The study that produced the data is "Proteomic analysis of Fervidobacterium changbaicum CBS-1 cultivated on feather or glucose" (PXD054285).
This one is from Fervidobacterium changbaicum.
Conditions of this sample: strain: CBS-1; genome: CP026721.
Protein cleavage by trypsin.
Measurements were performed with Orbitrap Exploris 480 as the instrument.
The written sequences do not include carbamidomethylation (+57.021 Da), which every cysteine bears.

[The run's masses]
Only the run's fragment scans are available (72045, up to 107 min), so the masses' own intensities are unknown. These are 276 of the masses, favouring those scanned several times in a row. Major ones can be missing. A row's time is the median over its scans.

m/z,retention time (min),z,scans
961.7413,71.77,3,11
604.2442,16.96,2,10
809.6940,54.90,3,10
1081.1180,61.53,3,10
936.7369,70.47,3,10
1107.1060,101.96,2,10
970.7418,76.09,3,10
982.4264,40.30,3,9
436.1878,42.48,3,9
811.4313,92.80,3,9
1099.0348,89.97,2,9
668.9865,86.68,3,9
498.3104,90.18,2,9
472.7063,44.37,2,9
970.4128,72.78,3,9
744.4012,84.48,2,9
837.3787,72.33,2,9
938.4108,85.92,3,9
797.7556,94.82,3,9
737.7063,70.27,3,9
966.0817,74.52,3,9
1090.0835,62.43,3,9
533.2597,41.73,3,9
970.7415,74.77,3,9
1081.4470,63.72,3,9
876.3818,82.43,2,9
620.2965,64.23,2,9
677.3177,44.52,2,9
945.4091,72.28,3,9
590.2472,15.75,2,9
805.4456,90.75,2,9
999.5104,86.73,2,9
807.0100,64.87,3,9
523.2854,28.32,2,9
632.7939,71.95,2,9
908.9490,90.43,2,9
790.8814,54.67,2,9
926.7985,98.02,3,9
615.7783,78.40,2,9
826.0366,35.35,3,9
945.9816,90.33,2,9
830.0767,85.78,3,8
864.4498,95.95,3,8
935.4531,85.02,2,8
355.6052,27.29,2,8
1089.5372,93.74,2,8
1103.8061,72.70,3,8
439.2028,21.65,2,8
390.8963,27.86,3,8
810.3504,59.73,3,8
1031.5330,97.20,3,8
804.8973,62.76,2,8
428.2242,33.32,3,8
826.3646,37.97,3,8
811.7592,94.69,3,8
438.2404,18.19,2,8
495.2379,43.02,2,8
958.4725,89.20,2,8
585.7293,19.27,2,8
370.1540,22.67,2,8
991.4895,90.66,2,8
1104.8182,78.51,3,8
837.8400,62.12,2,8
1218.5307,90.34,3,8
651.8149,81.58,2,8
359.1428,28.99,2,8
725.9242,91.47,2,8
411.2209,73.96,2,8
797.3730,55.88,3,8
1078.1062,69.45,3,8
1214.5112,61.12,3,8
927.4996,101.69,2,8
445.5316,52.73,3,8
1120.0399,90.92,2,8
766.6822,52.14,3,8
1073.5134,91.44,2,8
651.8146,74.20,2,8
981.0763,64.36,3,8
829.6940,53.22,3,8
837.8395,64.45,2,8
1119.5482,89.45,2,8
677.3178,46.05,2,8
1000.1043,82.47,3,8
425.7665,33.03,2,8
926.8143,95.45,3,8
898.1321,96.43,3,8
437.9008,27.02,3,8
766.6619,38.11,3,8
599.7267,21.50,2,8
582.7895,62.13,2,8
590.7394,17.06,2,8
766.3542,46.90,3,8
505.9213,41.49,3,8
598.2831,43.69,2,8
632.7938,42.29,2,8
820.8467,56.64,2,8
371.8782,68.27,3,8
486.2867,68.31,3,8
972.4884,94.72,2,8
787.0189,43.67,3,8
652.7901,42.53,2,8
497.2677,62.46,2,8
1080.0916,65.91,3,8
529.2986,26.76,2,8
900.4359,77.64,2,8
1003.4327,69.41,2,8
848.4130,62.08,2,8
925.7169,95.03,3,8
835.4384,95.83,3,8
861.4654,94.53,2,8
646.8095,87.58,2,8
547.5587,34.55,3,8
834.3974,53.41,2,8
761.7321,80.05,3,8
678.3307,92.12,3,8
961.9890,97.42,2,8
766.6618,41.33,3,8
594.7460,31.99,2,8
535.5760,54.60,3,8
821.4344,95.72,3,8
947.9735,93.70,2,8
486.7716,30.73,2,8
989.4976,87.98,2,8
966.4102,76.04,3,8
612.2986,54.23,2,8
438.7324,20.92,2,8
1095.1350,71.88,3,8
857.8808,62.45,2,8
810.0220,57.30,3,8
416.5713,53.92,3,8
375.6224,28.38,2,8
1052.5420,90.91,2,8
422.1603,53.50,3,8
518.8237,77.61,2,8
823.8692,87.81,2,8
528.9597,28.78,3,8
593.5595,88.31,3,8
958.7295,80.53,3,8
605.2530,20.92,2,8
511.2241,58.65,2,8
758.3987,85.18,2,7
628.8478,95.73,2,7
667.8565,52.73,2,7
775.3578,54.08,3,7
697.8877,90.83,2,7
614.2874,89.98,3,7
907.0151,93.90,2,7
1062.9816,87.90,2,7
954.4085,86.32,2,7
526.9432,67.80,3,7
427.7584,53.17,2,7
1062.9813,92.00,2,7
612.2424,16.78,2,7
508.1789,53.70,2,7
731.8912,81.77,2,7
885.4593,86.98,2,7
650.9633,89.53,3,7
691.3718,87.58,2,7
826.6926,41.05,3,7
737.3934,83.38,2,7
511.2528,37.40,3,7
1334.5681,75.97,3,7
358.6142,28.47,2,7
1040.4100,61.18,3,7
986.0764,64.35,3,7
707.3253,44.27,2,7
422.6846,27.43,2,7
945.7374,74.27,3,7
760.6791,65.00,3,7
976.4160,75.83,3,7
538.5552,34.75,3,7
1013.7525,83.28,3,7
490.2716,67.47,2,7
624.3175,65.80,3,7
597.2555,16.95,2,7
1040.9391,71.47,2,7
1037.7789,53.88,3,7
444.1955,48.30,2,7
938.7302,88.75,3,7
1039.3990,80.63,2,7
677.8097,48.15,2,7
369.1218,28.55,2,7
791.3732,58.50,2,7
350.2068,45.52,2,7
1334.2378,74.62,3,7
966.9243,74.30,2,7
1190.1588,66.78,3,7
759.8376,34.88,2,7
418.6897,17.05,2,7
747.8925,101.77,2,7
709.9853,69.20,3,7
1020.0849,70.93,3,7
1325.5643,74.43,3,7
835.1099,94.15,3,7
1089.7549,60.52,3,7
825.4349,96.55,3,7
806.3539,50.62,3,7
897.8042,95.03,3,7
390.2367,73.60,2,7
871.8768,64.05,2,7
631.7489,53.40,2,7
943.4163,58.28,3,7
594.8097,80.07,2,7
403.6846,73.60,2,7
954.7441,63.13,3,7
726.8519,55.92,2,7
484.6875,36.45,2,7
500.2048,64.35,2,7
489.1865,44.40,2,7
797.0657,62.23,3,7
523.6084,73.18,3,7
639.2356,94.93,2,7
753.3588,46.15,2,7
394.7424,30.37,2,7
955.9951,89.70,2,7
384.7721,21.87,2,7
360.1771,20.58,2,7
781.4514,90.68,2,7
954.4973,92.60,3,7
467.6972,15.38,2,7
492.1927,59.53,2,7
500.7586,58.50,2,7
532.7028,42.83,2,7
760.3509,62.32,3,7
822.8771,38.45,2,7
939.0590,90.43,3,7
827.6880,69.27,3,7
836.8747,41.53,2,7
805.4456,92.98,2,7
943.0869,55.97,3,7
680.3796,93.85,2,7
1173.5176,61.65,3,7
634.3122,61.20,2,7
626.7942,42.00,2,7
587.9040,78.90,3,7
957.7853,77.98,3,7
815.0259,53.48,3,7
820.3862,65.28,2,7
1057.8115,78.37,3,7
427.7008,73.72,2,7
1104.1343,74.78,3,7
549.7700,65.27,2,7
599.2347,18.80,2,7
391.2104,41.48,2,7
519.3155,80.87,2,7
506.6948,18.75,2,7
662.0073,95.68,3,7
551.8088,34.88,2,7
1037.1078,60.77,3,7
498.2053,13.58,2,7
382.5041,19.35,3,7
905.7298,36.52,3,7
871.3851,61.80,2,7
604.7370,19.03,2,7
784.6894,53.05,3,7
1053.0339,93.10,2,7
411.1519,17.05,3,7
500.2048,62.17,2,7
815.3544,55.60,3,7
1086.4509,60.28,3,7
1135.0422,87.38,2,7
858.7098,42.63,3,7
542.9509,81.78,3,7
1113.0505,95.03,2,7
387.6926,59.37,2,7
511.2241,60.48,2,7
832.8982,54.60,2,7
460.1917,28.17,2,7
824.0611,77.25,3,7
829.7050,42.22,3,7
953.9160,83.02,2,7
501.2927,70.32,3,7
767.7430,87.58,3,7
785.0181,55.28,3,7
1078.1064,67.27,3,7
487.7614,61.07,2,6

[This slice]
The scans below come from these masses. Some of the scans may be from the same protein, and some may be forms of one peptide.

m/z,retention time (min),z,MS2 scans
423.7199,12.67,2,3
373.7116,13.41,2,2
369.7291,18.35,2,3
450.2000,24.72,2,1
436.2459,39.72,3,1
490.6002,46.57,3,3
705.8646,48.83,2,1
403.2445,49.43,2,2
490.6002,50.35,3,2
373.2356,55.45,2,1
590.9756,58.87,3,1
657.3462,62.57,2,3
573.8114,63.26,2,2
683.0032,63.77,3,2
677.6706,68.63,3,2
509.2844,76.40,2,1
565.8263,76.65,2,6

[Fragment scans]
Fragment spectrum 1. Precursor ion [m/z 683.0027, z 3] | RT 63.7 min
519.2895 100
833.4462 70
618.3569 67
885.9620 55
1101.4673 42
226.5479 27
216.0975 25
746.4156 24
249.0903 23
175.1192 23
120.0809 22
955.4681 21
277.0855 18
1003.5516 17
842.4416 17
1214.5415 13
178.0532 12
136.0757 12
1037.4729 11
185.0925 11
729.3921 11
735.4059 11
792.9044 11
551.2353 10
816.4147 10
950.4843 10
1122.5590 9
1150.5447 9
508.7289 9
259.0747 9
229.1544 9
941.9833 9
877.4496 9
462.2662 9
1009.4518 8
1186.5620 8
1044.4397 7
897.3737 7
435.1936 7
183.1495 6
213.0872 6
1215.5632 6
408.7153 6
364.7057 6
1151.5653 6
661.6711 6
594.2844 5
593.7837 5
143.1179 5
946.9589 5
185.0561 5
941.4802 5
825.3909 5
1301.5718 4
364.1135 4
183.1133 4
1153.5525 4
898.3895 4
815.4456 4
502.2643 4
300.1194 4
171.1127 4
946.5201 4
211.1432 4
Best candidate: M[+15.9949]ESVDRYFGISQVGSTVR
Probability correct: 0.99
Not ruled out: none
Protein: NCS2 family permease (CBS1_10130, A0ABX5QUH0)
Marked peaks: 519.2895 is y5 | 833.4462 is y8 | 618.3569 is y6 | 885.9620 is y16++ | 1101.4673 is b9 | 216.0975 is int. SQ | 746.4156 is y7 | 249.0903 is a2 | 175.1192 is y1 | 120.0809 is F immonium | 277.0855 is b2 | 1003.5516 is y10 | 842.4416 is y15++ | 1214.5415 is b10 | 136.0757 is Y immonium | 1037.4729 is b9-CH4SO | 729.3921 is y7-NH3 | 735.4059 is y13++ | 792.9044 is y14++ | 551.2353 is b9++ | 816.4147 is y8-NH3 | 950.4843 is y17++ | 1150.5447 is b10-CH4SO | 259.0747 is b2-H2O | 941.9833 is y17-NH3++ | 877.4496 is y16-NH3++ | 462.2662 is y4 | 1186.5620 is a10 | 1044.4397 is b8 | 897.3737 is b7 | 213.0872 is b2-CH4SO | 408.7153 is y8-NH3++ | 364.7057 is y7-H2O++ | 661.6711 is precursor-CH4SO+++ | 143.1179 is int. GI-CO | 941.4802 is y17-H2O++ | 1301.5718 is b11 | 364.1135 is b3 | 815.4456 is y8-H2O | 502.2643 is y5-NH3 | 300.1194 is b3-CH4SO | 171.1127 is int. GI | 946.5201 is y9

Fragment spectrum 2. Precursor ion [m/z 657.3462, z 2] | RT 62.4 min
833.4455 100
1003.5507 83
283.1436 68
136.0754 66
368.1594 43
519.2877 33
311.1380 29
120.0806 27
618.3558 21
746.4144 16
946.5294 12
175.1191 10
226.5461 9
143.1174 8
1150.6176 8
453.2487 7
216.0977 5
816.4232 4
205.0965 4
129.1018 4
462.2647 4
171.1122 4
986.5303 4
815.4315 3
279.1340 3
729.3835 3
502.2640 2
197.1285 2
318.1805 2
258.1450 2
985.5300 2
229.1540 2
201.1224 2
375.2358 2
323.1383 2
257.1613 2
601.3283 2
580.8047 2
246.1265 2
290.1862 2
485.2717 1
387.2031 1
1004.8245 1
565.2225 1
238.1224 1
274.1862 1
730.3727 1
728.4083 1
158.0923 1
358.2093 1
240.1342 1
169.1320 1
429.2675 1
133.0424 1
Relative to scan 1, the neutral mass is about 733.31 Da lighter. Recurring here: that scan's y1, y4, y5, y6, y7, y8, y9 and y10. Shifted by that mass: scan 1's b8 to 311.1380 (b2 here), b9 to 368.1594 (b3 here).
Best candidate: YFGISQVGSTVR
Probability correct: 0.99
Not ruled out: none
Protein: NCS2 family permease (CBS1_10130, A0ABX5QUH0)
Marked peaks: 833.4455 is y8 | 1003.5507 is y10 | 283.1436 is a2 | 136.0754 is Y immonium | 368.1594 is b3 | 519.2877 is y5 | 311.1380 is b2 | 120.0806 is F immonium | 618.3558 is y6 | 746.4144 is y7 | 946.5294 is y9 | 175.1191 is y1 | 143.1174 is int. GI-CO | 1150.6176 is y11 | 216.0977 is int. SQ | 816.4232 is y8-NH3 | 205.0965 is int. FG | 462.2647 is y4 | 171.1122 is int. GI | 986.5303 is y10-NH3 | 815.4315 is y8-H2O | 729.3835 is y7-NH3 | 502.2640 is y5-NH3 | 318.1805 is int. FGI | 258.1450 is int. GIS | 201.1224 is int. IS | 375.2358 is y3 | 257.1613 is y2-NH3 | 601.3283 is y6-NH3 | 274.1862 is y2 | 728.4083 is y7-H2O | 158.0923 is y1-NH3 | 358.2093 is y3-NH3 | 240.1342 is int. GIS-H2O

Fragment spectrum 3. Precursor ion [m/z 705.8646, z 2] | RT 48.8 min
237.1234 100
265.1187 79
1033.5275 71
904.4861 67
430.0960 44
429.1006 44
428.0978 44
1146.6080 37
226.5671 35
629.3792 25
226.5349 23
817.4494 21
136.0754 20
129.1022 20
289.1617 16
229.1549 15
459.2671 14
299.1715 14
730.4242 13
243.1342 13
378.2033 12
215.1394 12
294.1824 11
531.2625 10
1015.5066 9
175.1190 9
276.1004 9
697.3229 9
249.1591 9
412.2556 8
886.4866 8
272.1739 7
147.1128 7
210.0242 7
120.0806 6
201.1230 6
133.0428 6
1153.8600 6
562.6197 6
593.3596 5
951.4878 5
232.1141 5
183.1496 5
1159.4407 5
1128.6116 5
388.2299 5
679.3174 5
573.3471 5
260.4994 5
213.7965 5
Best candidate: TYIESSTGIAVGGR
Probability correct: 0.99
Not ruled out: none
Protein: NCS2 family permease (CBS1_10130, A0ABX5QUH0)
Marked peaks: 237.1234 is a2 | 265.1187 is b2 | 1033.5275 is y11 | 904.4861 is y10 | 1146.6080 is y12 | 629.3792 is y7 | 817.4494 is y9 | 136.0754 is Y immonium | 289.1617 is y3 | 459.2671 is y5 | 730.4242 is y8 | 243.1342 is int. IE | 378.2033 is b3 | 215.1394 is int. IE-CO | 175.1190 is y1 | 1128.6116 is y12-H2O | 388.2299 is y4

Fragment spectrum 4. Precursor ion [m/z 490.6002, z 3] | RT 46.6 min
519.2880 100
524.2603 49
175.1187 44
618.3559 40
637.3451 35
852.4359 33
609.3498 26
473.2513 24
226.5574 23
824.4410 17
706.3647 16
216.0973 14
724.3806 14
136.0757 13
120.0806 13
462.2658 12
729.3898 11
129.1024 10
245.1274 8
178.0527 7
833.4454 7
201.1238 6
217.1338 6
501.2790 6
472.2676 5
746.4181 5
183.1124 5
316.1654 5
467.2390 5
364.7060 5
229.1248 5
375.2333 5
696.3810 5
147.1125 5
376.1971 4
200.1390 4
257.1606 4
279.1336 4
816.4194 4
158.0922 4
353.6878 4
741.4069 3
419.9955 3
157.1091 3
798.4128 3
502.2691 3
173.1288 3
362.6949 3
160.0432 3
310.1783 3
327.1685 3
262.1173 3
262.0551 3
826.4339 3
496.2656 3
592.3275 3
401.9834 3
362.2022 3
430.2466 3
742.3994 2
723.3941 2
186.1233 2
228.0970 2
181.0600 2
Against scan 2, the neutral mass is about 156.10 Da heavier. The peaks in common include that scan's y1, y3, y4, y5, y6, y7 and y8. Shifted by that mass: that scan's b2 to 467.2390 (b3 here), b3 to 524.2603 (b4 here).
Best candidate: RYFGISQVGSTVR
Probability correct: 0.99
Not ruled out: none
Protein: NCS2 family permease (CBS1_10130, A0ABX5QUH0)
Marked peaks: 519.2880 is y5 | 524.2603 is b4 | 175.1187 is y1 | 618.3559 is y6 | 637.3451 is b5 | 852.4359 is b7 | 609.3498 is a5 | 824.4410 is a7 | 706.3647 is b6-H2O | 216.0973 is int. SQ | 724.3806 is b6 | 136.0757 is Y immonium | 120.0806 is F immonium | 462.2658 is y4 | 729.3898 is y7-NH3 | 833.4454 is y8 | 201.1238 is int. IS | 501.2790 is y5-H2O | 746.4181 is y7 | 183.1124 is int. IS-H2O | 467.2390 is b3 | 364.7060 is y7-H2O++ | 375.2333 is y3 | 696.3810 is a6 | 257.1606 is y2-NH3 | 816.4194 is y8-NH3 | 158.0922 is y1-NH3 | 353.6878 is b6-H2O++ | 157.1091 is y1-H2O | 173.1288 is int. IS-CO | 362.6949 is b6++ | 496.2656 is a4

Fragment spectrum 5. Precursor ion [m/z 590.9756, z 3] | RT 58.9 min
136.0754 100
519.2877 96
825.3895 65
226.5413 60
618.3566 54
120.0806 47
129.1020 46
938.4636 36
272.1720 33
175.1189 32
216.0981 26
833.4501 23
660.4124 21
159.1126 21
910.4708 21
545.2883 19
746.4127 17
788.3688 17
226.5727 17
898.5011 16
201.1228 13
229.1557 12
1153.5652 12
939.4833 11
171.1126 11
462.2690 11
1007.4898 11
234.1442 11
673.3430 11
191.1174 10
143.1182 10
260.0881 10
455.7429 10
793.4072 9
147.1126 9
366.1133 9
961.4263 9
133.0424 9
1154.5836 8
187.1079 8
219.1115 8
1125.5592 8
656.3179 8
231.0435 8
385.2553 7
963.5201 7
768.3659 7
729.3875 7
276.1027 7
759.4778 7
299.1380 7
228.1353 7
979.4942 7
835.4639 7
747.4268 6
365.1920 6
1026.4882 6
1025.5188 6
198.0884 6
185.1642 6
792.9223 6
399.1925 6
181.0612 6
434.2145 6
Relative to scan 4, the neutral mass is about 301.13 Da heavier. The peaks in common include scan 4's y1, y4, y5, y6, y7 and y8. Shifted by that mass: scan 4's b3 to 768.3659 (b6 here), b4 to 825.3895 (b7 here), b5 to 938.4636 (b8 here), b6 to 1025.5188 (b9 here), b7 to 1153.5652 (b10 here).
Best candidate: SVDRYFGISQVGSTVR
Probability correct: 0.99
Not ruled out: none
Protein: NCS2 family permease (CBS1_10130, A0ABX5QUH0)
Marked peaks: 136.0754 is Y immonium | 519.2877 is y5 | 825.3895 is b7 | 618.3566 is y6 | 120.0806 is F immonium | 938.4636 is b8 | 175.1189 is y1 | 216.0981 is int. SQ | 833.4501 is y8 | 159.1126 is a2 | 746.4127 is y7 | 201.1228 is int. IS | 1153.5652 is b10 | 171.1126 is int. GI | 462.2690 is y4 | 1007.4898 is b9-H2O | 143.1182 is int. GI-CO | 187.1079 is b2 | 768.3659 is b6 | 729.3875 is y7-NH3 | 228.1353 is int. QV | 365.1920 is y7-NH3++ | 1025.5188 is b9 | 198.0884 is int. SQ-H2O | 792.9223 is y14++

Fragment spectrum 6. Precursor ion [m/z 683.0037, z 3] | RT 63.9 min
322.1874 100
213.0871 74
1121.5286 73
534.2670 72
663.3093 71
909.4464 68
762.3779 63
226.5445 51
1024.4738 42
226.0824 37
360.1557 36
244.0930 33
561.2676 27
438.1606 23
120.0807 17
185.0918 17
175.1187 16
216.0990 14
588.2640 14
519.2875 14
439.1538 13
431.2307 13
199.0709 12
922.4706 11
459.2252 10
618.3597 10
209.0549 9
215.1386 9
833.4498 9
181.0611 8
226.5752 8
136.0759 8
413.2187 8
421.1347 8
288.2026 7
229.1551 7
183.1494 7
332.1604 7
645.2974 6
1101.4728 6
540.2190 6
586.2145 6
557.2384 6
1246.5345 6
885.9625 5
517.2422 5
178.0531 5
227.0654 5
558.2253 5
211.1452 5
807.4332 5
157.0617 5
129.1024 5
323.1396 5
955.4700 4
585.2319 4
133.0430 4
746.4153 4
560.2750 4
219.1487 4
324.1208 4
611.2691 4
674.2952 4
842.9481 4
The same precursor as scan 1 and at about the same time. Shared peaks include scan 1's b9, y1, y5, y6, y7, y8 and y16++.
Best candidate: M[+15.9949]ESVDRYFGISQVGSTVR
Probability correct: 0.90
Not ruled out: none
Protein: NCS2 family permease (CBS1_10130, A0ABX5QUH0)
Marked peaks: 213.0871 is b2-CH4SO | 120.0807 is F immonium | 175.1187 is y1 | 519.2875 is y5 | 618.3597 is y6 | 833.4498 is y8 | 136.0759 is Y immonium | 1101.4728 is b9 | 885.9625 is y16++ | 746.4153 is y7

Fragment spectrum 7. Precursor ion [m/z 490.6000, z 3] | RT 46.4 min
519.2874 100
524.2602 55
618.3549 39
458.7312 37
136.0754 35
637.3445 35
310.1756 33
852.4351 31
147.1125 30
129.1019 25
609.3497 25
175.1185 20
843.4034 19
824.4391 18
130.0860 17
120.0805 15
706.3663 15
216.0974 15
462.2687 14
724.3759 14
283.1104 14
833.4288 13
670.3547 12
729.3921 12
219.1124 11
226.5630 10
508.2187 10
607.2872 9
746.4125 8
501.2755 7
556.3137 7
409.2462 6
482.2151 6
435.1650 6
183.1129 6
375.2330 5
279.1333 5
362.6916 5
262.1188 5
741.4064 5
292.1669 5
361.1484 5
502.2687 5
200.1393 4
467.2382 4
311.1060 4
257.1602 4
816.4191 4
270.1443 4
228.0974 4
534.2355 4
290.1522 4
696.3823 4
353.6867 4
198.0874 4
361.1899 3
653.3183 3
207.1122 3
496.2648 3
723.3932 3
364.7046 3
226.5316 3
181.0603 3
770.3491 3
Same precursor as scan 4 and at about the same time. Shared peaks include scan 4's b6++, b7, y1, y3, y4, y5, y6 and y7.
Best candidate: RYFGISQVGSTVR
Probability correct: 0.99
Not ruled out: none
Protein: NCS2 family permease (CBS1_10130, A0ABX5QUH0)
Marked peaks: 519.2874 is y5 | 524.2602 is b4 | 618.3549 is y6 | 136.0754 is Y immonium | 637.3445 is b5 | 852.4351 is b7 | 609.3497 is a5 | 175.1185 is y1 | 824.4391 is a7 | 120.0805 is F immonium | 706.3663 is b6-H2O | 216.0974 is int. SQ | 462.2687 is y4 | 724.3759 is b6 | 729.3921 is y7-NH3 | 746.4125 is y7 | 501.2755 is y5-H2O | 375.2330 is y3 | 362.6916 is b6++ | 467.2382 is b3 | 257.1602 is y2-NH3 | 816.4191 is y8-NH3 | 696.3823 is a6 | 353.6867 is b6-H2O++ | 198.0874 is int. SQ-H2O | 496.2648 is a4 | 364.7046 is y7-H2O++

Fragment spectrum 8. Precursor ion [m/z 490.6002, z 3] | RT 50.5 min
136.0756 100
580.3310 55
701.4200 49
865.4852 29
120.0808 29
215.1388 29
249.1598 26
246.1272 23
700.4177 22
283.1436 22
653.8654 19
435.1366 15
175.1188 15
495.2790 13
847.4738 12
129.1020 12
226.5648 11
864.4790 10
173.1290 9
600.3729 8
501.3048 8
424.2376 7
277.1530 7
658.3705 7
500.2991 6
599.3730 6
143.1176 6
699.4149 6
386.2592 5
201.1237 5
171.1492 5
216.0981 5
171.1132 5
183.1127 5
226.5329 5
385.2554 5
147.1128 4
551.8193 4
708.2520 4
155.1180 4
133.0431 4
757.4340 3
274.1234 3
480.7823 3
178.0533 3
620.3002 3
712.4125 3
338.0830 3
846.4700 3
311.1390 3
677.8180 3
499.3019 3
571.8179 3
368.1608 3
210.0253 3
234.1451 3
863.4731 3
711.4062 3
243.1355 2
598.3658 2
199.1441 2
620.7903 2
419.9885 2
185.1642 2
Relative to scan 2, this peptide measures about 156.10 Da heavier. The peaks in common include scan 2's b2, b3 and y1.
Best candidate: YFGISQVGSTVRR
Probability correct: 0.90
Not ruled out: none
Protein: NCS2 family permease (CBS1_10130, A0ABX5QUH0)
Marked peaks: 136.0756 is Y immonium | 580.3310 is y11++ | 120.0808 is F immonium | 283.1436 is a2 | 653.8654 is y12++ | 175.1188 is y1 | 495.2790 is y9++ | 173.1290 is int. IS-CO | 143.1176 is int. GI-CO | 201.1237 is int. IS | 216.0981 is int. SQ | 171.1132 is int. GI | 183.1127 is int. IS-H2O | 551.8193 is y10++ | 757.4340 is y7-NH3 | 311.1390 is b2 | 571.8179 is y11-NH3++ | 368.1608 is b3

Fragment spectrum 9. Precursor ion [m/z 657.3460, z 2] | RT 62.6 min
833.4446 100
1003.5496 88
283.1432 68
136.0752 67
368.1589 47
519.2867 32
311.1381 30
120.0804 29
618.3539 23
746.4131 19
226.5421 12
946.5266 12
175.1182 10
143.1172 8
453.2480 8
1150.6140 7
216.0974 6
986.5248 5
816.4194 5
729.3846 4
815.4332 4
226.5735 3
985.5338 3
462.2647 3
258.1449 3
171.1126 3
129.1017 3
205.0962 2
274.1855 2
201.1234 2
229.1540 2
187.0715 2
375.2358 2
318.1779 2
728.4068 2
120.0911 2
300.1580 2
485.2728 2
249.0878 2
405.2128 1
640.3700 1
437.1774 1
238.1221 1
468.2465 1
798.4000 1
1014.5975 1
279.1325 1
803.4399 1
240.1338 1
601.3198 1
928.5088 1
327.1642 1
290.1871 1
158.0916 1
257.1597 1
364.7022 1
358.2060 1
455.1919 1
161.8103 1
The same precursor as scan 2 and at about the same time. Recurring here: scan 2's y4, y5, y6, y7, y8, y9, y10 and y11.
Best candidate: YFGISQVGSTVR
Probability correct: 0.99
Not ruled out: none
Protein: NCS2 family permease (CBS1_10130, A0ABX5QUH0)
Marked peaks: 833.4446 is y8 | 1003.5496 is y10 | 283.1432 is a2 | 136.0752 is Y immonium | 368.1589 is b3 | 519.2867 is y5 | 311.1381 is b2 | 120.0804 is F immonium | 618.3539 is y6 | 746.4131 is y7 | 946.5266 is y9 | 175.1182 is y1 | 143.1172 is int. GI-CO | 1150.6140 is y11 | 216.0974 is int. SQ | 986.5248 is y10-NH3 | 816.4194 is y8-NH3 | 729.3846 is y7-NH3 | 815.4332 is y8-H2O | 985.5338 is y10-H2O | 462.2647 is y4 | 258.1449 is int. GIS | 171.1126 is int. GI | 205.0962 is int. FG | 274.1855 is y2 | 201.1234 is int. IS | 375.2358 is y3 | 318.1779 is int. FGI | 728.4068 is y7-H2O | 405.2128 is int. FGIS | 240.1338 is int. GIS-H2O | 928.5088 is y9-H2O | 158.0916 is y1-NH3 | 257.1597 is y2-NH3 | 364.7022 is y7-H2O++ | 358.2060 is y3-NH3

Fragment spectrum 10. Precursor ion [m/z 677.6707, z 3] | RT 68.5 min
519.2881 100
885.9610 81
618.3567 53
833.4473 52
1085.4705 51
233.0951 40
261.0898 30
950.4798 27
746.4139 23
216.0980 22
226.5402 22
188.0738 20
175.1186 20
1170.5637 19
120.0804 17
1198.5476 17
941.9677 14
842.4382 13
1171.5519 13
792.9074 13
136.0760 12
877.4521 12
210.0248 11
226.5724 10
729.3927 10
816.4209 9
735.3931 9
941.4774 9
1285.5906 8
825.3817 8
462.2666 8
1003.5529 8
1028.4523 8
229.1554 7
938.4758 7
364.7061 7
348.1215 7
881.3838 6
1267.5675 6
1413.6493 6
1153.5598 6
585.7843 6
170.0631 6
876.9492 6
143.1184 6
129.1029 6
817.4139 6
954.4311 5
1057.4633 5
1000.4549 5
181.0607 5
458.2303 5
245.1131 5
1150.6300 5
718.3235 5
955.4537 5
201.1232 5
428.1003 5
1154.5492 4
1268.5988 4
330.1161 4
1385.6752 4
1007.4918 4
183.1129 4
Against scan 1, the neutral mass is about 16.00 Da lighter. The peaks in common include that scan's y7, y8, y10, y13++, y14++, y15++, y16++ and y17++. Moved by the same mass: scan 1's b2 to 261.0898, b3 to 348.1215, b7 to 881.3838, b8 to 1028.4523, b9 to 1085.4705.
Best candidate: MESVDRYFGISQVGSTVR
Probability correct: 0.99
Not ruled out: none
Protein: NCS2 family permease (CBS1_10130, A0ABX5QUH0)
Marked peaks: 519.2881 is y5 | 885.9610 is y16++ | 618.3567 is y6 | 833.4473 is y8 | 1085.4705 is b9 | 233.0951 is a2 | 261.0898 is b2 | 950.4798 is y17++ | 746.4139 is y7 | 216.0980 is int. SQ | 175.1186 is y1 | 1170.5637 is a10 | 120.0804 is F immonium | 1198.5476 is b10 | 941.9677 is y17-NH3++ | 842.4382 is y15++ | 792.9074 is y14++ | 136.0760 is Y immonium | 877.4521 is y16-NH3++ | 729.3927 is y7-NH3 | 816.4209 is y8-NH3 | 735.3931 is y13++ | 941.4774 is y17-H2O++ | 1285.5906 is b11 | 462.2666 is y4 | 1003.5529 is y10 | 1028.4523 is b8 | 364.7061 is y7-H2O++ | 348.1215 is b3 | 881.3838 is b7 | 1267.5675 is b11-H2O | 1413.6493 is b12 | 876.9492 is y16-H2O++ | 1000.4549 is a8 | 1150.6300 is y11 | 718.3235 is b6 | 201.1232 is int. IS | 330.1161 is b3-H2O | 183.1129 is int. IS-H2O

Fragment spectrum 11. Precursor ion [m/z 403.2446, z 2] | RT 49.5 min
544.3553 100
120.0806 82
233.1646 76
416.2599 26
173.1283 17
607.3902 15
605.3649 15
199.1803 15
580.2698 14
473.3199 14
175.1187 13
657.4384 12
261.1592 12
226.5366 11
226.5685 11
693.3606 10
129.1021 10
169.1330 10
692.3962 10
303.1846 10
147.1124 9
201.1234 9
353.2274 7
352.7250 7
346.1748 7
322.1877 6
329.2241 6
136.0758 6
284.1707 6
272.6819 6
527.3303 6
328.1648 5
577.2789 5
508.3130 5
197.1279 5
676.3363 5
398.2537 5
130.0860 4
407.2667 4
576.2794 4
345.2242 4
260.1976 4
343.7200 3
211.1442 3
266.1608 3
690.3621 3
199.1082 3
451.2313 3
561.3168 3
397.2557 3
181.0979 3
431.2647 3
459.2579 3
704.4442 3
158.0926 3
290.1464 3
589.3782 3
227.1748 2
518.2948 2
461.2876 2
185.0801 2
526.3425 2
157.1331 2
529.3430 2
Best candidate: ISPTFLK
Probability correct: 0.90
Not ruled out: none
Protein: NCS2 family permease (CBS1_10130, A0ABX5QUH0)
Marked peaks: 120.0806 is F immonium | 173.1283 is a2 | 605.3649 is y5 | 129.1021 is y1-H2O | 692.3962 is y6 | 303.1846 is y5++ | 147.1124 is y1 | 201.1234 is b2 | 346.1748 is int. PTF | 328.1648 is int. PTF-H2O | 508.3130 is y4 | 130.0860 is y1-NH3 | 407.2667 is y3 | 260.1976 is y2 | 459.2579 is int. PTFL

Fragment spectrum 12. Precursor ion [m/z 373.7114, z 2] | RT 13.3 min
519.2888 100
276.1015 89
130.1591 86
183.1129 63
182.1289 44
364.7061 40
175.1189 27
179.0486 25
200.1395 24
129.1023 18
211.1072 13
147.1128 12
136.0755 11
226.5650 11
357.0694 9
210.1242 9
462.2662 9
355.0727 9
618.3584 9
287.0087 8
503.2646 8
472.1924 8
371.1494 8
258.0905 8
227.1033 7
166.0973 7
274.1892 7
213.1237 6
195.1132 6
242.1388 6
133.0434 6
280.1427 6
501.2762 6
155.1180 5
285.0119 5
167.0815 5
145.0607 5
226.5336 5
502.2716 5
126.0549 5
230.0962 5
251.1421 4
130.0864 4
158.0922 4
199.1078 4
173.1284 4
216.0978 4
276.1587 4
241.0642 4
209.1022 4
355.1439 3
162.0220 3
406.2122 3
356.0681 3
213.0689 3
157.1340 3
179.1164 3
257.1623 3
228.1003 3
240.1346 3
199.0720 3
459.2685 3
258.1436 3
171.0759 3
Against scan 9, the neutral mass is about 567.27 Da lighter. The peaks in common include scan 9's y1, y2, y4, y5 and y6.
Best candidate: QVGSTVR
Probability correct: 0.98
Not ruled out: none
Protein: NCS2 family permease (CBS1_10130, A0ABX5QUH0)
Marked peaks: 519.2888 is y5 | 364.7061 is precursor-H2O++ | 175.1189 is y1 | 200.1395 is a2 | 211.1072 is b2-NH3 | 210.1242 is b2-H2O | 462.2662 is y4 | 618.3584 is y6 | 274.1892 is y2 | 501.2762 is y5-H2O | 251.1421 is y5-H2O++ | 158.0922 is y1-NH3 | 257.1623 is a3

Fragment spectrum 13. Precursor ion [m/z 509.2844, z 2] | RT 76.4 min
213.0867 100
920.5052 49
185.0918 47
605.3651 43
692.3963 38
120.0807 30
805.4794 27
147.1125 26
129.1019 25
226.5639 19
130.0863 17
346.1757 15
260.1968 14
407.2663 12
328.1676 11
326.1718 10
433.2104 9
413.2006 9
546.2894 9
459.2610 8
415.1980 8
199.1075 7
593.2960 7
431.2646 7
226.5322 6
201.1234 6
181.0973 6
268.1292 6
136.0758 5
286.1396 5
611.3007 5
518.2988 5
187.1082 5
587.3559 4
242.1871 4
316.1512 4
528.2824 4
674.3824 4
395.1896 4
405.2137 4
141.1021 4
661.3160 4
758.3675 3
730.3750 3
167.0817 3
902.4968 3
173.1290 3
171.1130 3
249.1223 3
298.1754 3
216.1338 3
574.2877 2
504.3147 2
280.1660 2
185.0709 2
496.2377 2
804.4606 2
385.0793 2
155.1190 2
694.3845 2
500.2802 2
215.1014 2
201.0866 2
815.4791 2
Compared with scan 11, this peptide measures about 212.08 Da heavier. Shared peaks include that scan's y1, y2, y3, y5 and y6. Moved by the same mass: that scan's b2 to 413.2006 (b4 here).
Best candidate: PDISPTFLK
Probability correct: 0.99
Not ruled out: none
Protein: NCS2 family permease (CBS1_10130, A0ABX5QUH0)
Marked peaks: 213.0867 is b2 | 920.5052 is y8 | 185.0918 is a2 | 605.3651 is y5 | 692.3963 is y6 | 120.0807 is F immonium | 805.4794 is y7 | 147.1125 is y1 | 129.1019 is y1-H2O | 130.0863 is y1-NH3 | 346.1757 is int. PTF | 260.1968 is y2 | 407.2663 is y3 | 328.1676 is int. PTF-H2O | 326.1718 is b3 | 433.2104 is int. SPTF | 413.2006 is b4 | 459.2610 is int. PTFL | 199.1075 is int. PT | 593.2960 is b6-H2O | 201.1234 is int. IS | 181.0973 is int. PT-H2O | 268.1292 is int. SPT-H2O | 286.1396 is int. SPT | 611.3007 is b6 | 587.3559 is y5-H2O | 242.1871 is y2-H2O | 316.1512 is int. DIS | 674.3824 is y6-H2O | 395.1896 is b4-H2O | 758.3675 is b7 | 730.3750 is a7 | 902.4968 is y8-H2O | 173.1290 is int. IS-CO | 171.1130 is int. PT-CO | 249.1223 is int. TF | 298.1754 is a3 | 500.2802 is precursor-H2O++

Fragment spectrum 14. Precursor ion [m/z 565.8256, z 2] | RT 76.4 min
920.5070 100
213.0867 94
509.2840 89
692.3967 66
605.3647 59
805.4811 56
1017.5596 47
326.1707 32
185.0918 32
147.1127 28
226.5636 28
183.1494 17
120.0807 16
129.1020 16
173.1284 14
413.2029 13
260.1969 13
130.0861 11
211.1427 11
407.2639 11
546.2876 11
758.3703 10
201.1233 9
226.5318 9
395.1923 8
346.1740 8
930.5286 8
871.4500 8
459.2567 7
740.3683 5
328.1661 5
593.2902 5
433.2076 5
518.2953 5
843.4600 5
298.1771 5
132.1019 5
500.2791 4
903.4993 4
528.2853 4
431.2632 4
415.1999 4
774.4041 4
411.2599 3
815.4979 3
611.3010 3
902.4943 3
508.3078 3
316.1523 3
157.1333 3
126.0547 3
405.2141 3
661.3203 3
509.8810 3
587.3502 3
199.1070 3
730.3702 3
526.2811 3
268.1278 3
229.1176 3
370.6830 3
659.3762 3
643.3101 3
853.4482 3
Relative to scan 13, the neutral mass is about 113.08 Da heavier. The peaks in common include that scan's y1, y2, y3, y5, y6, y7 and y8. Shifted by that mass: that scan's b2 to 326.1707 (b3 here), b4 to 526.2811 (b5 here), b7 to 871.4500 (b8 here).
Best candidate: IPDISPTFLK
Probability correct: 0.99
Not ruled out: none
Protein: NCS2 family permease (CBS1_10130, A0ABX5QUH0)
Marked peaks: 920.5070 is y8 | 213.0867 is int. PD | 509.2840 is y9++ | 692.3967 is y6 | 605.3647 is y5 | 805.4811 is y7 | 1017.5596 is y9 | 326.1707 is b3 | 185.0918 is int. SP | 147.1127 is y1 | 183.1494 is a2 | 120.0807 is F immonium | 129.1020 is y1-H2O | 173.1284 is int. IS-CO | 413.2029 is int. PDIS | 260.1969 is y2 | 130.0861 is y1-NH3 | 211.1427 is b2 | 407.2639 is y3 | 201.1233 is int. IS | 346.1740 is int. PTF | 871.4500 is b8 | 459.2567 is int. PTFL | 328.1661 is int. PTF-H2O | 433.2076 is int. SPTF | 843.4600 is a8 | 298.1771 is a3 | 500.2791 is y9-H2O++ | 611.3010 is int. PDISPT | 902.4943 is y8-H2O | 508.3078 is y4 | 316.1523 is int. DIS | 587.3502 is y5-H2O | 199.1070 is int. PT | 526.2811 is b5 | 229.1176 is int. DI | 853.4482 is b8-H2O

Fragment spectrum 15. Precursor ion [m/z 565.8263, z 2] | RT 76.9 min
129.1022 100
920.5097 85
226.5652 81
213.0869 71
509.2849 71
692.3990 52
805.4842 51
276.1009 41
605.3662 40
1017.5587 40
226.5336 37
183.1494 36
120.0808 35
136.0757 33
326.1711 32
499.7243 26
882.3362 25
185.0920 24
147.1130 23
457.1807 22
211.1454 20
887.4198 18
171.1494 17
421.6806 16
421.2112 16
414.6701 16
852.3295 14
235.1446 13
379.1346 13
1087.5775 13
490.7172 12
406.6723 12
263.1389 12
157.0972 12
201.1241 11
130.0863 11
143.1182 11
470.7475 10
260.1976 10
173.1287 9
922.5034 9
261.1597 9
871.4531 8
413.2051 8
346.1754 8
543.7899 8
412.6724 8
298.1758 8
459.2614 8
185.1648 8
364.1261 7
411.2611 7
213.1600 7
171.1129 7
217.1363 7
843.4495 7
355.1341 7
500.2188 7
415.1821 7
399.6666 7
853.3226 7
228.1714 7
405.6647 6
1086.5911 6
The same precursor as scan 14. The peaks in common include scan 14's y1, y2, y5, y6, y7, y8, y9 and y9++.
Best candidate: IPDISPTFLK
Probability correct: 0.99
Not ruled out: none
Protein: NCS2 family permease (CBS1_10130, A0ABX5QUH0)
Marked peaks: 129.1022 is y1-H2O | 920.5097 is y8 | 509.2849 is y9++ | 692.3990 is y6 | 805.4842 is y7 | 605.3662 is y5 | 1017.5587 is y9 | 183.1494 is a2 | 120.0808 is F immonium | 326.1711 is b3 | 147.1130 is y1 | 211.1454 is b2 | 130.0863 is y1-NH3 | 260.1976 is y2 | 871.4531 is b8 | 413.2051 is int. PDIS | 346.1754 is int. PTF | 298.1758 is a3 | 459.2614 is int. PTFL

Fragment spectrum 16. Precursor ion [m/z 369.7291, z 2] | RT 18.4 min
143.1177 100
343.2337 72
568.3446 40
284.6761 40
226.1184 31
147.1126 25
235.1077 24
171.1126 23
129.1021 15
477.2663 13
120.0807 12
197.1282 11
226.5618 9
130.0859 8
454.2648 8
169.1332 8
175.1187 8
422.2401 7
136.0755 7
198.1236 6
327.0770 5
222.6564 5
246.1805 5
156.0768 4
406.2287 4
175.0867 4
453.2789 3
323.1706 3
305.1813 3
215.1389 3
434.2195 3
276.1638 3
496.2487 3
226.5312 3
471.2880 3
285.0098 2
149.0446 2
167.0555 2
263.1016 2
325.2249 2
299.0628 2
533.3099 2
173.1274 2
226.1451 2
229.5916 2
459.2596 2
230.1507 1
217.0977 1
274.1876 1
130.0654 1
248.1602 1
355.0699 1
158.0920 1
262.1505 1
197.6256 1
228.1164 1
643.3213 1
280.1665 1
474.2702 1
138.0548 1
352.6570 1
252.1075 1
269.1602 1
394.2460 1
Best candidate: AVPQPVK
Probability correct: 0.80
Not ruled out: none
Protein: NCS2 family permease (CBS1_10130, A0ABX5QUH0), if the peptide is right
Marked peaks: 143.1177 is a2 | 343.2337 is y3 | 568.3446 is y5 | 284.6761 is y5++ | 226.1184 is int. PQ | 147.1126 is y1 | 171.1126 is b2 | 129.1021 is y1-H2O | 197.1282 is int. VP | 130.0859 is y1-NH3 | 454.2648 is y4-NH3 | 169.1332 is int. VP-CO | 422.2401 is int. VPQP | 198.1236 is int. PQ-CO | 246.1805 is y2 | 453.2789 is y4-H2O | 323.1706 is int. PQP | 276.1638 is y5-NH3++ | 471.2880 is y4 | 325.2249 is y3-H2O

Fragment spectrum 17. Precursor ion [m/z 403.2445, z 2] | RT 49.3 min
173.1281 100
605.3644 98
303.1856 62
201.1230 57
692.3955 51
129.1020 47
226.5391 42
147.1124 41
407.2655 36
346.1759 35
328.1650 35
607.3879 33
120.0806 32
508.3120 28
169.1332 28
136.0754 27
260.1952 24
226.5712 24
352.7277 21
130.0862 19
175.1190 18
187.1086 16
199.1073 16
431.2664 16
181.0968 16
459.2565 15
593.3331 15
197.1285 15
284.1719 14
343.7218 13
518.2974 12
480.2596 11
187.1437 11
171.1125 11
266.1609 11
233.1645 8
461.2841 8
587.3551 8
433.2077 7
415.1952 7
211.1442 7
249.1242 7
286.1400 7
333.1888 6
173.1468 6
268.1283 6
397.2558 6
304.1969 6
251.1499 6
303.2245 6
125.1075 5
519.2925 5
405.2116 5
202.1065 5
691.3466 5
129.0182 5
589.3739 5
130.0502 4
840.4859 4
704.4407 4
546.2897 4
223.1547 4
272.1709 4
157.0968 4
Same precursor as scan 11 and at about the same time. Shared peaks include scan 11's b2, y1, y2, y3, y4, y5, y5++ and y6.
Best candidate: ISPTFLK
Probability correct: 0.99
Not ruled out: none
Protein: NCS2 family permease (CBS1_10130, A0ABX5QUH0)
Marked peaks: 173.1281 is a2 | 605.3644 is y5 | 303.1856 is y5++ | 201.1230 is b2 | 692.3955 is y6 | 129.1020 is y1-H2O | 147.1124 is y1 | 407.2655 is y3 | 346.1759 is int. PTF | 328.1650 is int. PTF-H2O | 120.0806 is F immonium | 508.3120 is y4 | 260.1952 is y2 | 130.0862 is y1-NH3 | 199.1073 is int. PT | 181.0968 is int. PT-H2O | 459.2565 is int. PTFL | 518.2974 is a5 | 171.1125 is int. PT-CO | 587.3551 is y5-H2O | 433.2077 is int. SPTF | 249.1242 is int. TF | 286.1400 is int. SPT | 268.1283 is int. SPT-H2O | 546.2897 is b5

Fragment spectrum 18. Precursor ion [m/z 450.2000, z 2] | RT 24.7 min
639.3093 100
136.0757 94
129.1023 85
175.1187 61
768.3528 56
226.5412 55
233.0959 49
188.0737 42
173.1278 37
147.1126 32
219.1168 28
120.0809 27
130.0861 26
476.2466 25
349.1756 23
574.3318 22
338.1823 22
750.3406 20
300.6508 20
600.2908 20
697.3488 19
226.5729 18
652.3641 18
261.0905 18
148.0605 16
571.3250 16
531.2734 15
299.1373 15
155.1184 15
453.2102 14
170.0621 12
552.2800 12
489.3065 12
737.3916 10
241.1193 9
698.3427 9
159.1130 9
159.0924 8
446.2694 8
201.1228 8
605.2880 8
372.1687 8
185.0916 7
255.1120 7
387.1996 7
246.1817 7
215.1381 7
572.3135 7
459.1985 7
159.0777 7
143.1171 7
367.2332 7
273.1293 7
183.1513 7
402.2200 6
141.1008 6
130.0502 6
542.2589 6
Best candidate: MESVDRY
Probability correct: 0.99
Not ruled out: none
Protein: NCS2 family permease (CBS1_10130, A0ABX5QUH0)
Marked peaks: 639.3093 is y5 | 136.0757 is Y immonium | 768.3528 is y6 | 233.0959 is a2 | 338.1823 is y2 | 750.3406 is y6-H2O | 261.0905 is b2 | 453.2102 is y3 | 552.2800 is y4

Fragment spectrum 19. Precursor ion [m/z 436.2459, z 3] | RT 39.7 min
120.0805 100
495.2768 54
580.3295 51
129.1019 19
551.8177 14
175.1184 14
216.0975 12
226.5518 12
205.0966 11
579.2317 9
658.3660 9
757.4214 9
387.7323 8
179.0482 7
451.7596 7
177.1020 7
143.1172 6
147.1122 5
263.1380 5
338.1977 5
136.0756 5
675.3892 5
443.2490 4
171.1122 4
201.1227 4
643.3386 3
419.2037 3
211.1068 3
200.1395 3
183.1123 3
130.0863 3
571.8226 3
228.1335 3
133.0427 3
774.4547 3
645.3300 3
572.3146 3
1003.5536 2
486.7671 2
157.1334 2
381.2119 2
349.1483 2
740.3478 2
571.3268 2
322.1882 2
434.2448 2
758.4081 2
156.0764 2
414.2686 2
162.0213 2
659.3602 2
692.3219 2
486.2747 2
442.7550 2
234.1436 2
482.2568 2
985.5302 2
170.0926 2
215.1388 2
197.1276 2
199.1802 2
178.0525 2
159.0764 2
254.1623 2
Relative to scan 8, this peptide measures about 163.06 Da lighter. The peaks in common include scan 8's y1, y9++, y10++ and y11++. Moved by the same mass: scan 8's b3 to 205.0966 (b2 here).
Best candidate: FGISQVGSTVRR
Probability correct: 0.99
Not ruled out: none
Protein: NCS2 family permease (CBS1_10130, A0ABX5QUH0)
Marked peaks: 120.0805 is F immonium | 495.2768 is y9++ | 580.3295 is y11++ | 551.8177 is y10++ | 175.1184 is y1 | 216.0975 is int. SQ | 205.0966 is b2 | 658.3660 is y6-NH3 | 387.7323 is y7++ | 451.7596 is y8++ | 177.1020 is a2 | 143.1172 is int. GI-CO | 338.1977 is y6++ | 675.3892 is y6 | 443.2490 is y8-NH3++ | 171.1122 is int. GI | 201.1227 is int. IS | 200.1395 is int. QV-CO | 183.1123 is int. IS-H2O | 228.1335 is int. QV | 774.4547 is y7 | 486.7671 is y9-NH3++ | 571.3268 is y11-H2O++ | 486.2747 is y9-H2O++ | 442.7550 is y8-H2O++

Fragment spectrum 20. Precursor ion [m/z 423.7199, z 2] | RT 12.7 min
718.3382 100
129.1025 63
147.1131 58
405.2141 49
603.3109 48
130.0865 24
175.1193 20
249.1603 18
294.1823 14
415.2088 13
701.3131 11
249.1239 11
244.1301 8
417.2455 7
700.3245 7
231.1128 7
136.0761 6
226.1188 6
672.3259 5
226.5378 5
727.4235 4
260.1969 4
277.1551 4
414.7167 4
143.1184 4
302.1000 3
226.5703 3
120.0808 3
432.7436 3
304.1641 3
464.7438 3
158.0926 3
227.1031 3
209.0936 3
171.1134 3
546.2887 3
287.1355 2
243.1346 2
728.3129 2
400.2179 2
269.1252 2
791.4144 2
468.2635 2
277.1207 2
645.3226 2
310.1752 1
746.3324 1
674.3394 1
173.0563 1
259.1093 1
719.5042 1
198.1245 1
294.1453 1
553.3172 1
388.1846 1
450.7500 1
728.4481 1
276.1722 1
Best candidate: KN[+0.9840]GELER
Probability correct: 0.99
Not ruled out: none
Protein: NCS2 family permease (CBS1_10130, A0ABX5QUH0)
Marked peaks: 718.3382 is y6 | 603.3109 is y5 | 175.1193 is y1 | 415.2088 is precursor-NH3++ | 701.3131 is y6-NH3 | 244.1301 is b2 | 417.2455 is y3 | 700.3245 is y6-H2O | 226.1188 is b2-H2O | 672.3259 is b6 | 414.7167 is precursor-H2O++ | 302.1000 is int. N[+0.9840]GE | 304.1641 is y2 | 158.0926 is y1-NH3 | 227.1031 is b2-NH3 | 546.2887 is y4 | 287.1355 is y2-NH3 | 243.1346 is int. EL | 400.2179 is y3-NH3 | 173.0563 is int. N[+0.9840]G

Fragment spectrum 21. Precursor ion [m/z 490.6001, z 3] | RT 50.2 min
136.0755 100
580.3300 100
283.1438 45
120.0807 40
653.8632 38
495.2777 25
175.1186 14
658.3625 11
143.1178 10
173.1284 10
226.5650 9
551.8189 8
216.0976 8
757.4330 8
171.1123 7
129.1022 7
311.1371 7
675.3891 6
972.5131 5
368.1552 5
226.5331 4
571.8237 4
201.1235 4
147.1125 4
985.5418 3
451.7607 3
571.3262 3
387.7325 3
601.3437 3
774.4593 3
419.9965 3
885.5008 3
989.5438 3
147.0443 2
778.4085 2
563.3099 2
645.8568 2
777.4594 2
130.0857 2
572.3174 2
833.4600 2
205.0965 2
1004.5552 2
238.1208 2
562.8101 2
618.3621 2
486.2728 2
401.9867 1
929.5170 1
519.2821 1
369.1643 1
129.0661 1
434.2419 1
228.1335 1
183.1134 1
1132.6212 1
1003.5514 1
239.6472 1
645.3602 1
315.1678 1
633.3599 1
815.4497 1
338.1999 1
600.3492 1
The same precursor as scan 8 and at about the same time. The peaks in common include that scan's b2, b3, y1, y9++, y10++, y11++ and y12++.
Best candidate: YFGISQVGSTVRR
Probability correct: 0.99
Not ruled out: none
Protein: NCS2 family permease (CBS1_10130, A0ABX5QUH0)
Marked peaks: 136.0755 is Y immonium | 580.3300 is y11++ | 283.1438 is a2 | 120.0807 is F immonium | 653.8632 is y12++ | 495.2777 is y9++ | 175.1186 is y1 | 658.3625 is y6-NH3 | 143.1178 is int. GI-CO | 173.1284 is int. IS-CO | 551.8189 is y10++ | 216.0976 is int. SQ | 757.4330 is y7-NH3 | 171.1123 is int. GI | 311.1371 is b2 | 675.3891 is y6 | 972.5131 is y9-NH3 | 368.1552 is b3 | 571.8237 is y11-H2O++ 13C | 201.1235 is int. IS | 451.7607 is y8++ | 571.3262 is y11-H2O++ | 387.7325 is y7++ | 601.3437 is y5-NH3 | 774.4593 is y7 | 989.5438 is y9 | 205.0965 is int. FG | 618.3621 is y5 | 486.2728 is y9-H2O++ | 228.1335 is int. QV | 183.1134 is int. IS-H2O | 315.1678 is int. SQV | 338.1999 is y6++

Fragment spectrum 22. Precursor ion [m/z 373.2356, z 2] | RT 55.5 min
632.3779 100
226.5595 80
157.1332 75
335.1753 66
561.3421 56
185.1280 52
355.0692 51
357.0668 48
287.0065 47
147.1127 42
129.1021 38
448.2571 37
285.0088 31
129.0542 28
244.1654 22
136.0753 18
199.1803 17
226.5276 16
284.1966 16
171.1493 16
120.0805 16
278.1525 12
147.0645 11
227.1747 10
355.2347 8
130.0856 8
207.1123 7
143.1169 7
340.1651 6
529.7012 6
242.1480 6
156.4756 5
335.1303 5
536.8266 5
Best candidate: IALIGMK
Probability correct: 0.99
Not ruled out: none
Protein: NCS2 family permease (CBS1_10130, A0ABX5QUH0)
Marked peaks: 632.3779 is y6 | 157.1332 is a2 | 335.1753 is y3 | 561.3421 is y5 | 185.1280 is b2 | 147.1127 is y1 | 129.1021 is y1-H2O | 448.2571 is y4 | 199.1803 is int. LI-CO | 284.1966 is int. LIG | 278.1525 is y2 | 227.1747 is int. LI | 355.2347 is int. ALIG | 130.0856 is y1-NH3

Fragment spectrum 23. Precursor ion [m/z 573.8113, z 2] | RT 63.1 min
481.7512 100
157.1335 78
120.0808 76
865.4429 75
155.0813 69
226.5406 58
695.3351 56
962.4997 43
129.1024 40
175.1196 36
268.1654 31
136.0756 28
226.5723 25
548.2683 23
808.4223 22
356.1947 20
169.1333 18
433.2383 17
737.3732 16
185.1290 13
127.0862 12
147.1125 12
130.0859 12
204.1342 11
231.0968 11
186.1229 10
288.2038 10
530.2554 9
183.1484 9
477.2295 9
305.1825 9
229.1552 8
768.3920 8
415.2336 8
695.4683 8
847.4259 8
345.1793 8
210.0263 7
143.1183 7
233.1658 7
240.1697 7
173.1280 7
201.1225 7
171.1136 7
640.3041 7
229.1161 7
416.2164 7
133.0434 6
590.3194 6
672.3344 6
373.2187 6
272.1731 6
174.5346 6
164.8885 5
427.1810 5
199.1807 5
Best candidate: AIPGIFDQTGK
Probability correct: 0.99
Not ruled out: none
Protein: NCS2 family permease (CBS1_10130, A0ABX5QUH0)
Marked peaks: 481.7512 is y9++ | 157.1335 is a2 | 120.0808 is F immonium | 865.4429 is y8 | 155.0813 is int. PG | 695.3351 is y6 | 962.4997 is y9 | 129.1024 is y1-H2O | 268.1654 is int. IPG | 548.2683 is y5 | 808.4223 is y7 | 433.2383 is y4 | 185.1290 is b2 | 127.0862 is int. PG-CO | 147.1125 is y1 | 130.0859 is y1-NH3 | 204.1342 is y2 | 186.1229 is y2-H2O | 530.2554 is y5-H2O | 305.1825 is y3 | 415.2336 is y4-H2O | 847.4259 is y8-H2O | 143.1183 is int. GI-CO | 171.1136 is int. GI | 416.2164 is y4-NH3

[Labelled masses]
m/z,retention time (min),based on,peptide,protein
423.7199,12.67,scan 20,KN[+0.9840]GELER,NCS2 family permease (A0ABX5QUH0)
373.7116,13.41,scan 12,QVGSTVR,NCS2 family permease (A0ABX5QUH0)
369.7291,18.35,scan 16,AVPQPVK (uncertain),"NCS2 family permease (A0ABX5QUH0), if the peptide is right"
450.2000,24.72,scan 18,MESVDRY,NCS2 family permease (A0ABX5QUH0)
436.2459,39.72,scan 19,FGISQVGSTVRR,NCS2 family permease (A0ABX5QUH0)
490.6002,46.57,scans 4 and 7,RYFGISQVGSTVR,NCS2 family permease (A0ABX5QUH0)
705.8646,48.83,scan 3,TYIESSTGIAVGGR,NCS2 family permease (A0ABX5QUH0)
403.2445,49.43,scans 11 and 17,ISPTFLK,NCS2 family permease (A0ABX5QUH0)
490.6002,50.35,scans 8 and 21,YFGISQVGSTVRR,NCS2 family permease (A0ABX5QUH0)
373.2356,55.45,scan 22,IALIGMK,NCS2 family permease (A0ABX5QUH0)
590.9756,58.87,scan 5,SVDRYFGISQVGSTVR,NCS2 family permease (A0ABX5QUH0)
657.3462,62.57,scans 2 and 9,YFGISQVGSTVR,NCS2 family permease (A0ABX5QUH0)
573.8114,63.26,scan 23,AIPGIFDQTGK,NCS2 family permease (A0ABX5QUH0)
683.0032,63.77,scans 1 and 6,M[+15.9949]ESVDRYFGISQVGSTVR,NCS2 family permease (A0ABX5QUH0)
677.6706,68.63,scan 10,MESVDRYFGISQVGSTVR,NCS2 family permease (A0ABX5QUH0)
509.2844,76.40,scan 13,PDISPTFLK,NCS2 family permease (A0ABX5QUH0)
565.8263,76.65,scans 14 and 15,IPDISPTFLK,NCS2 family permease (A0ABX5QUH0)

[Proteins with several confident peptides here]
- Scans 1, 2, 3, 4, 5, 6, 7, 8, 9, 10, 11, 12, 13, 14, 15, 17, 18, 19, 20, 21, 22 and 23: 15 peptides of NCS2 family permease (CBS1_10130, A0ABX5QUH0). These scans cover residues 1-19, 45-55, 162-168, 241-250, 294-300 and 325-338 of its 454 residues. Scan 16 may belong here too.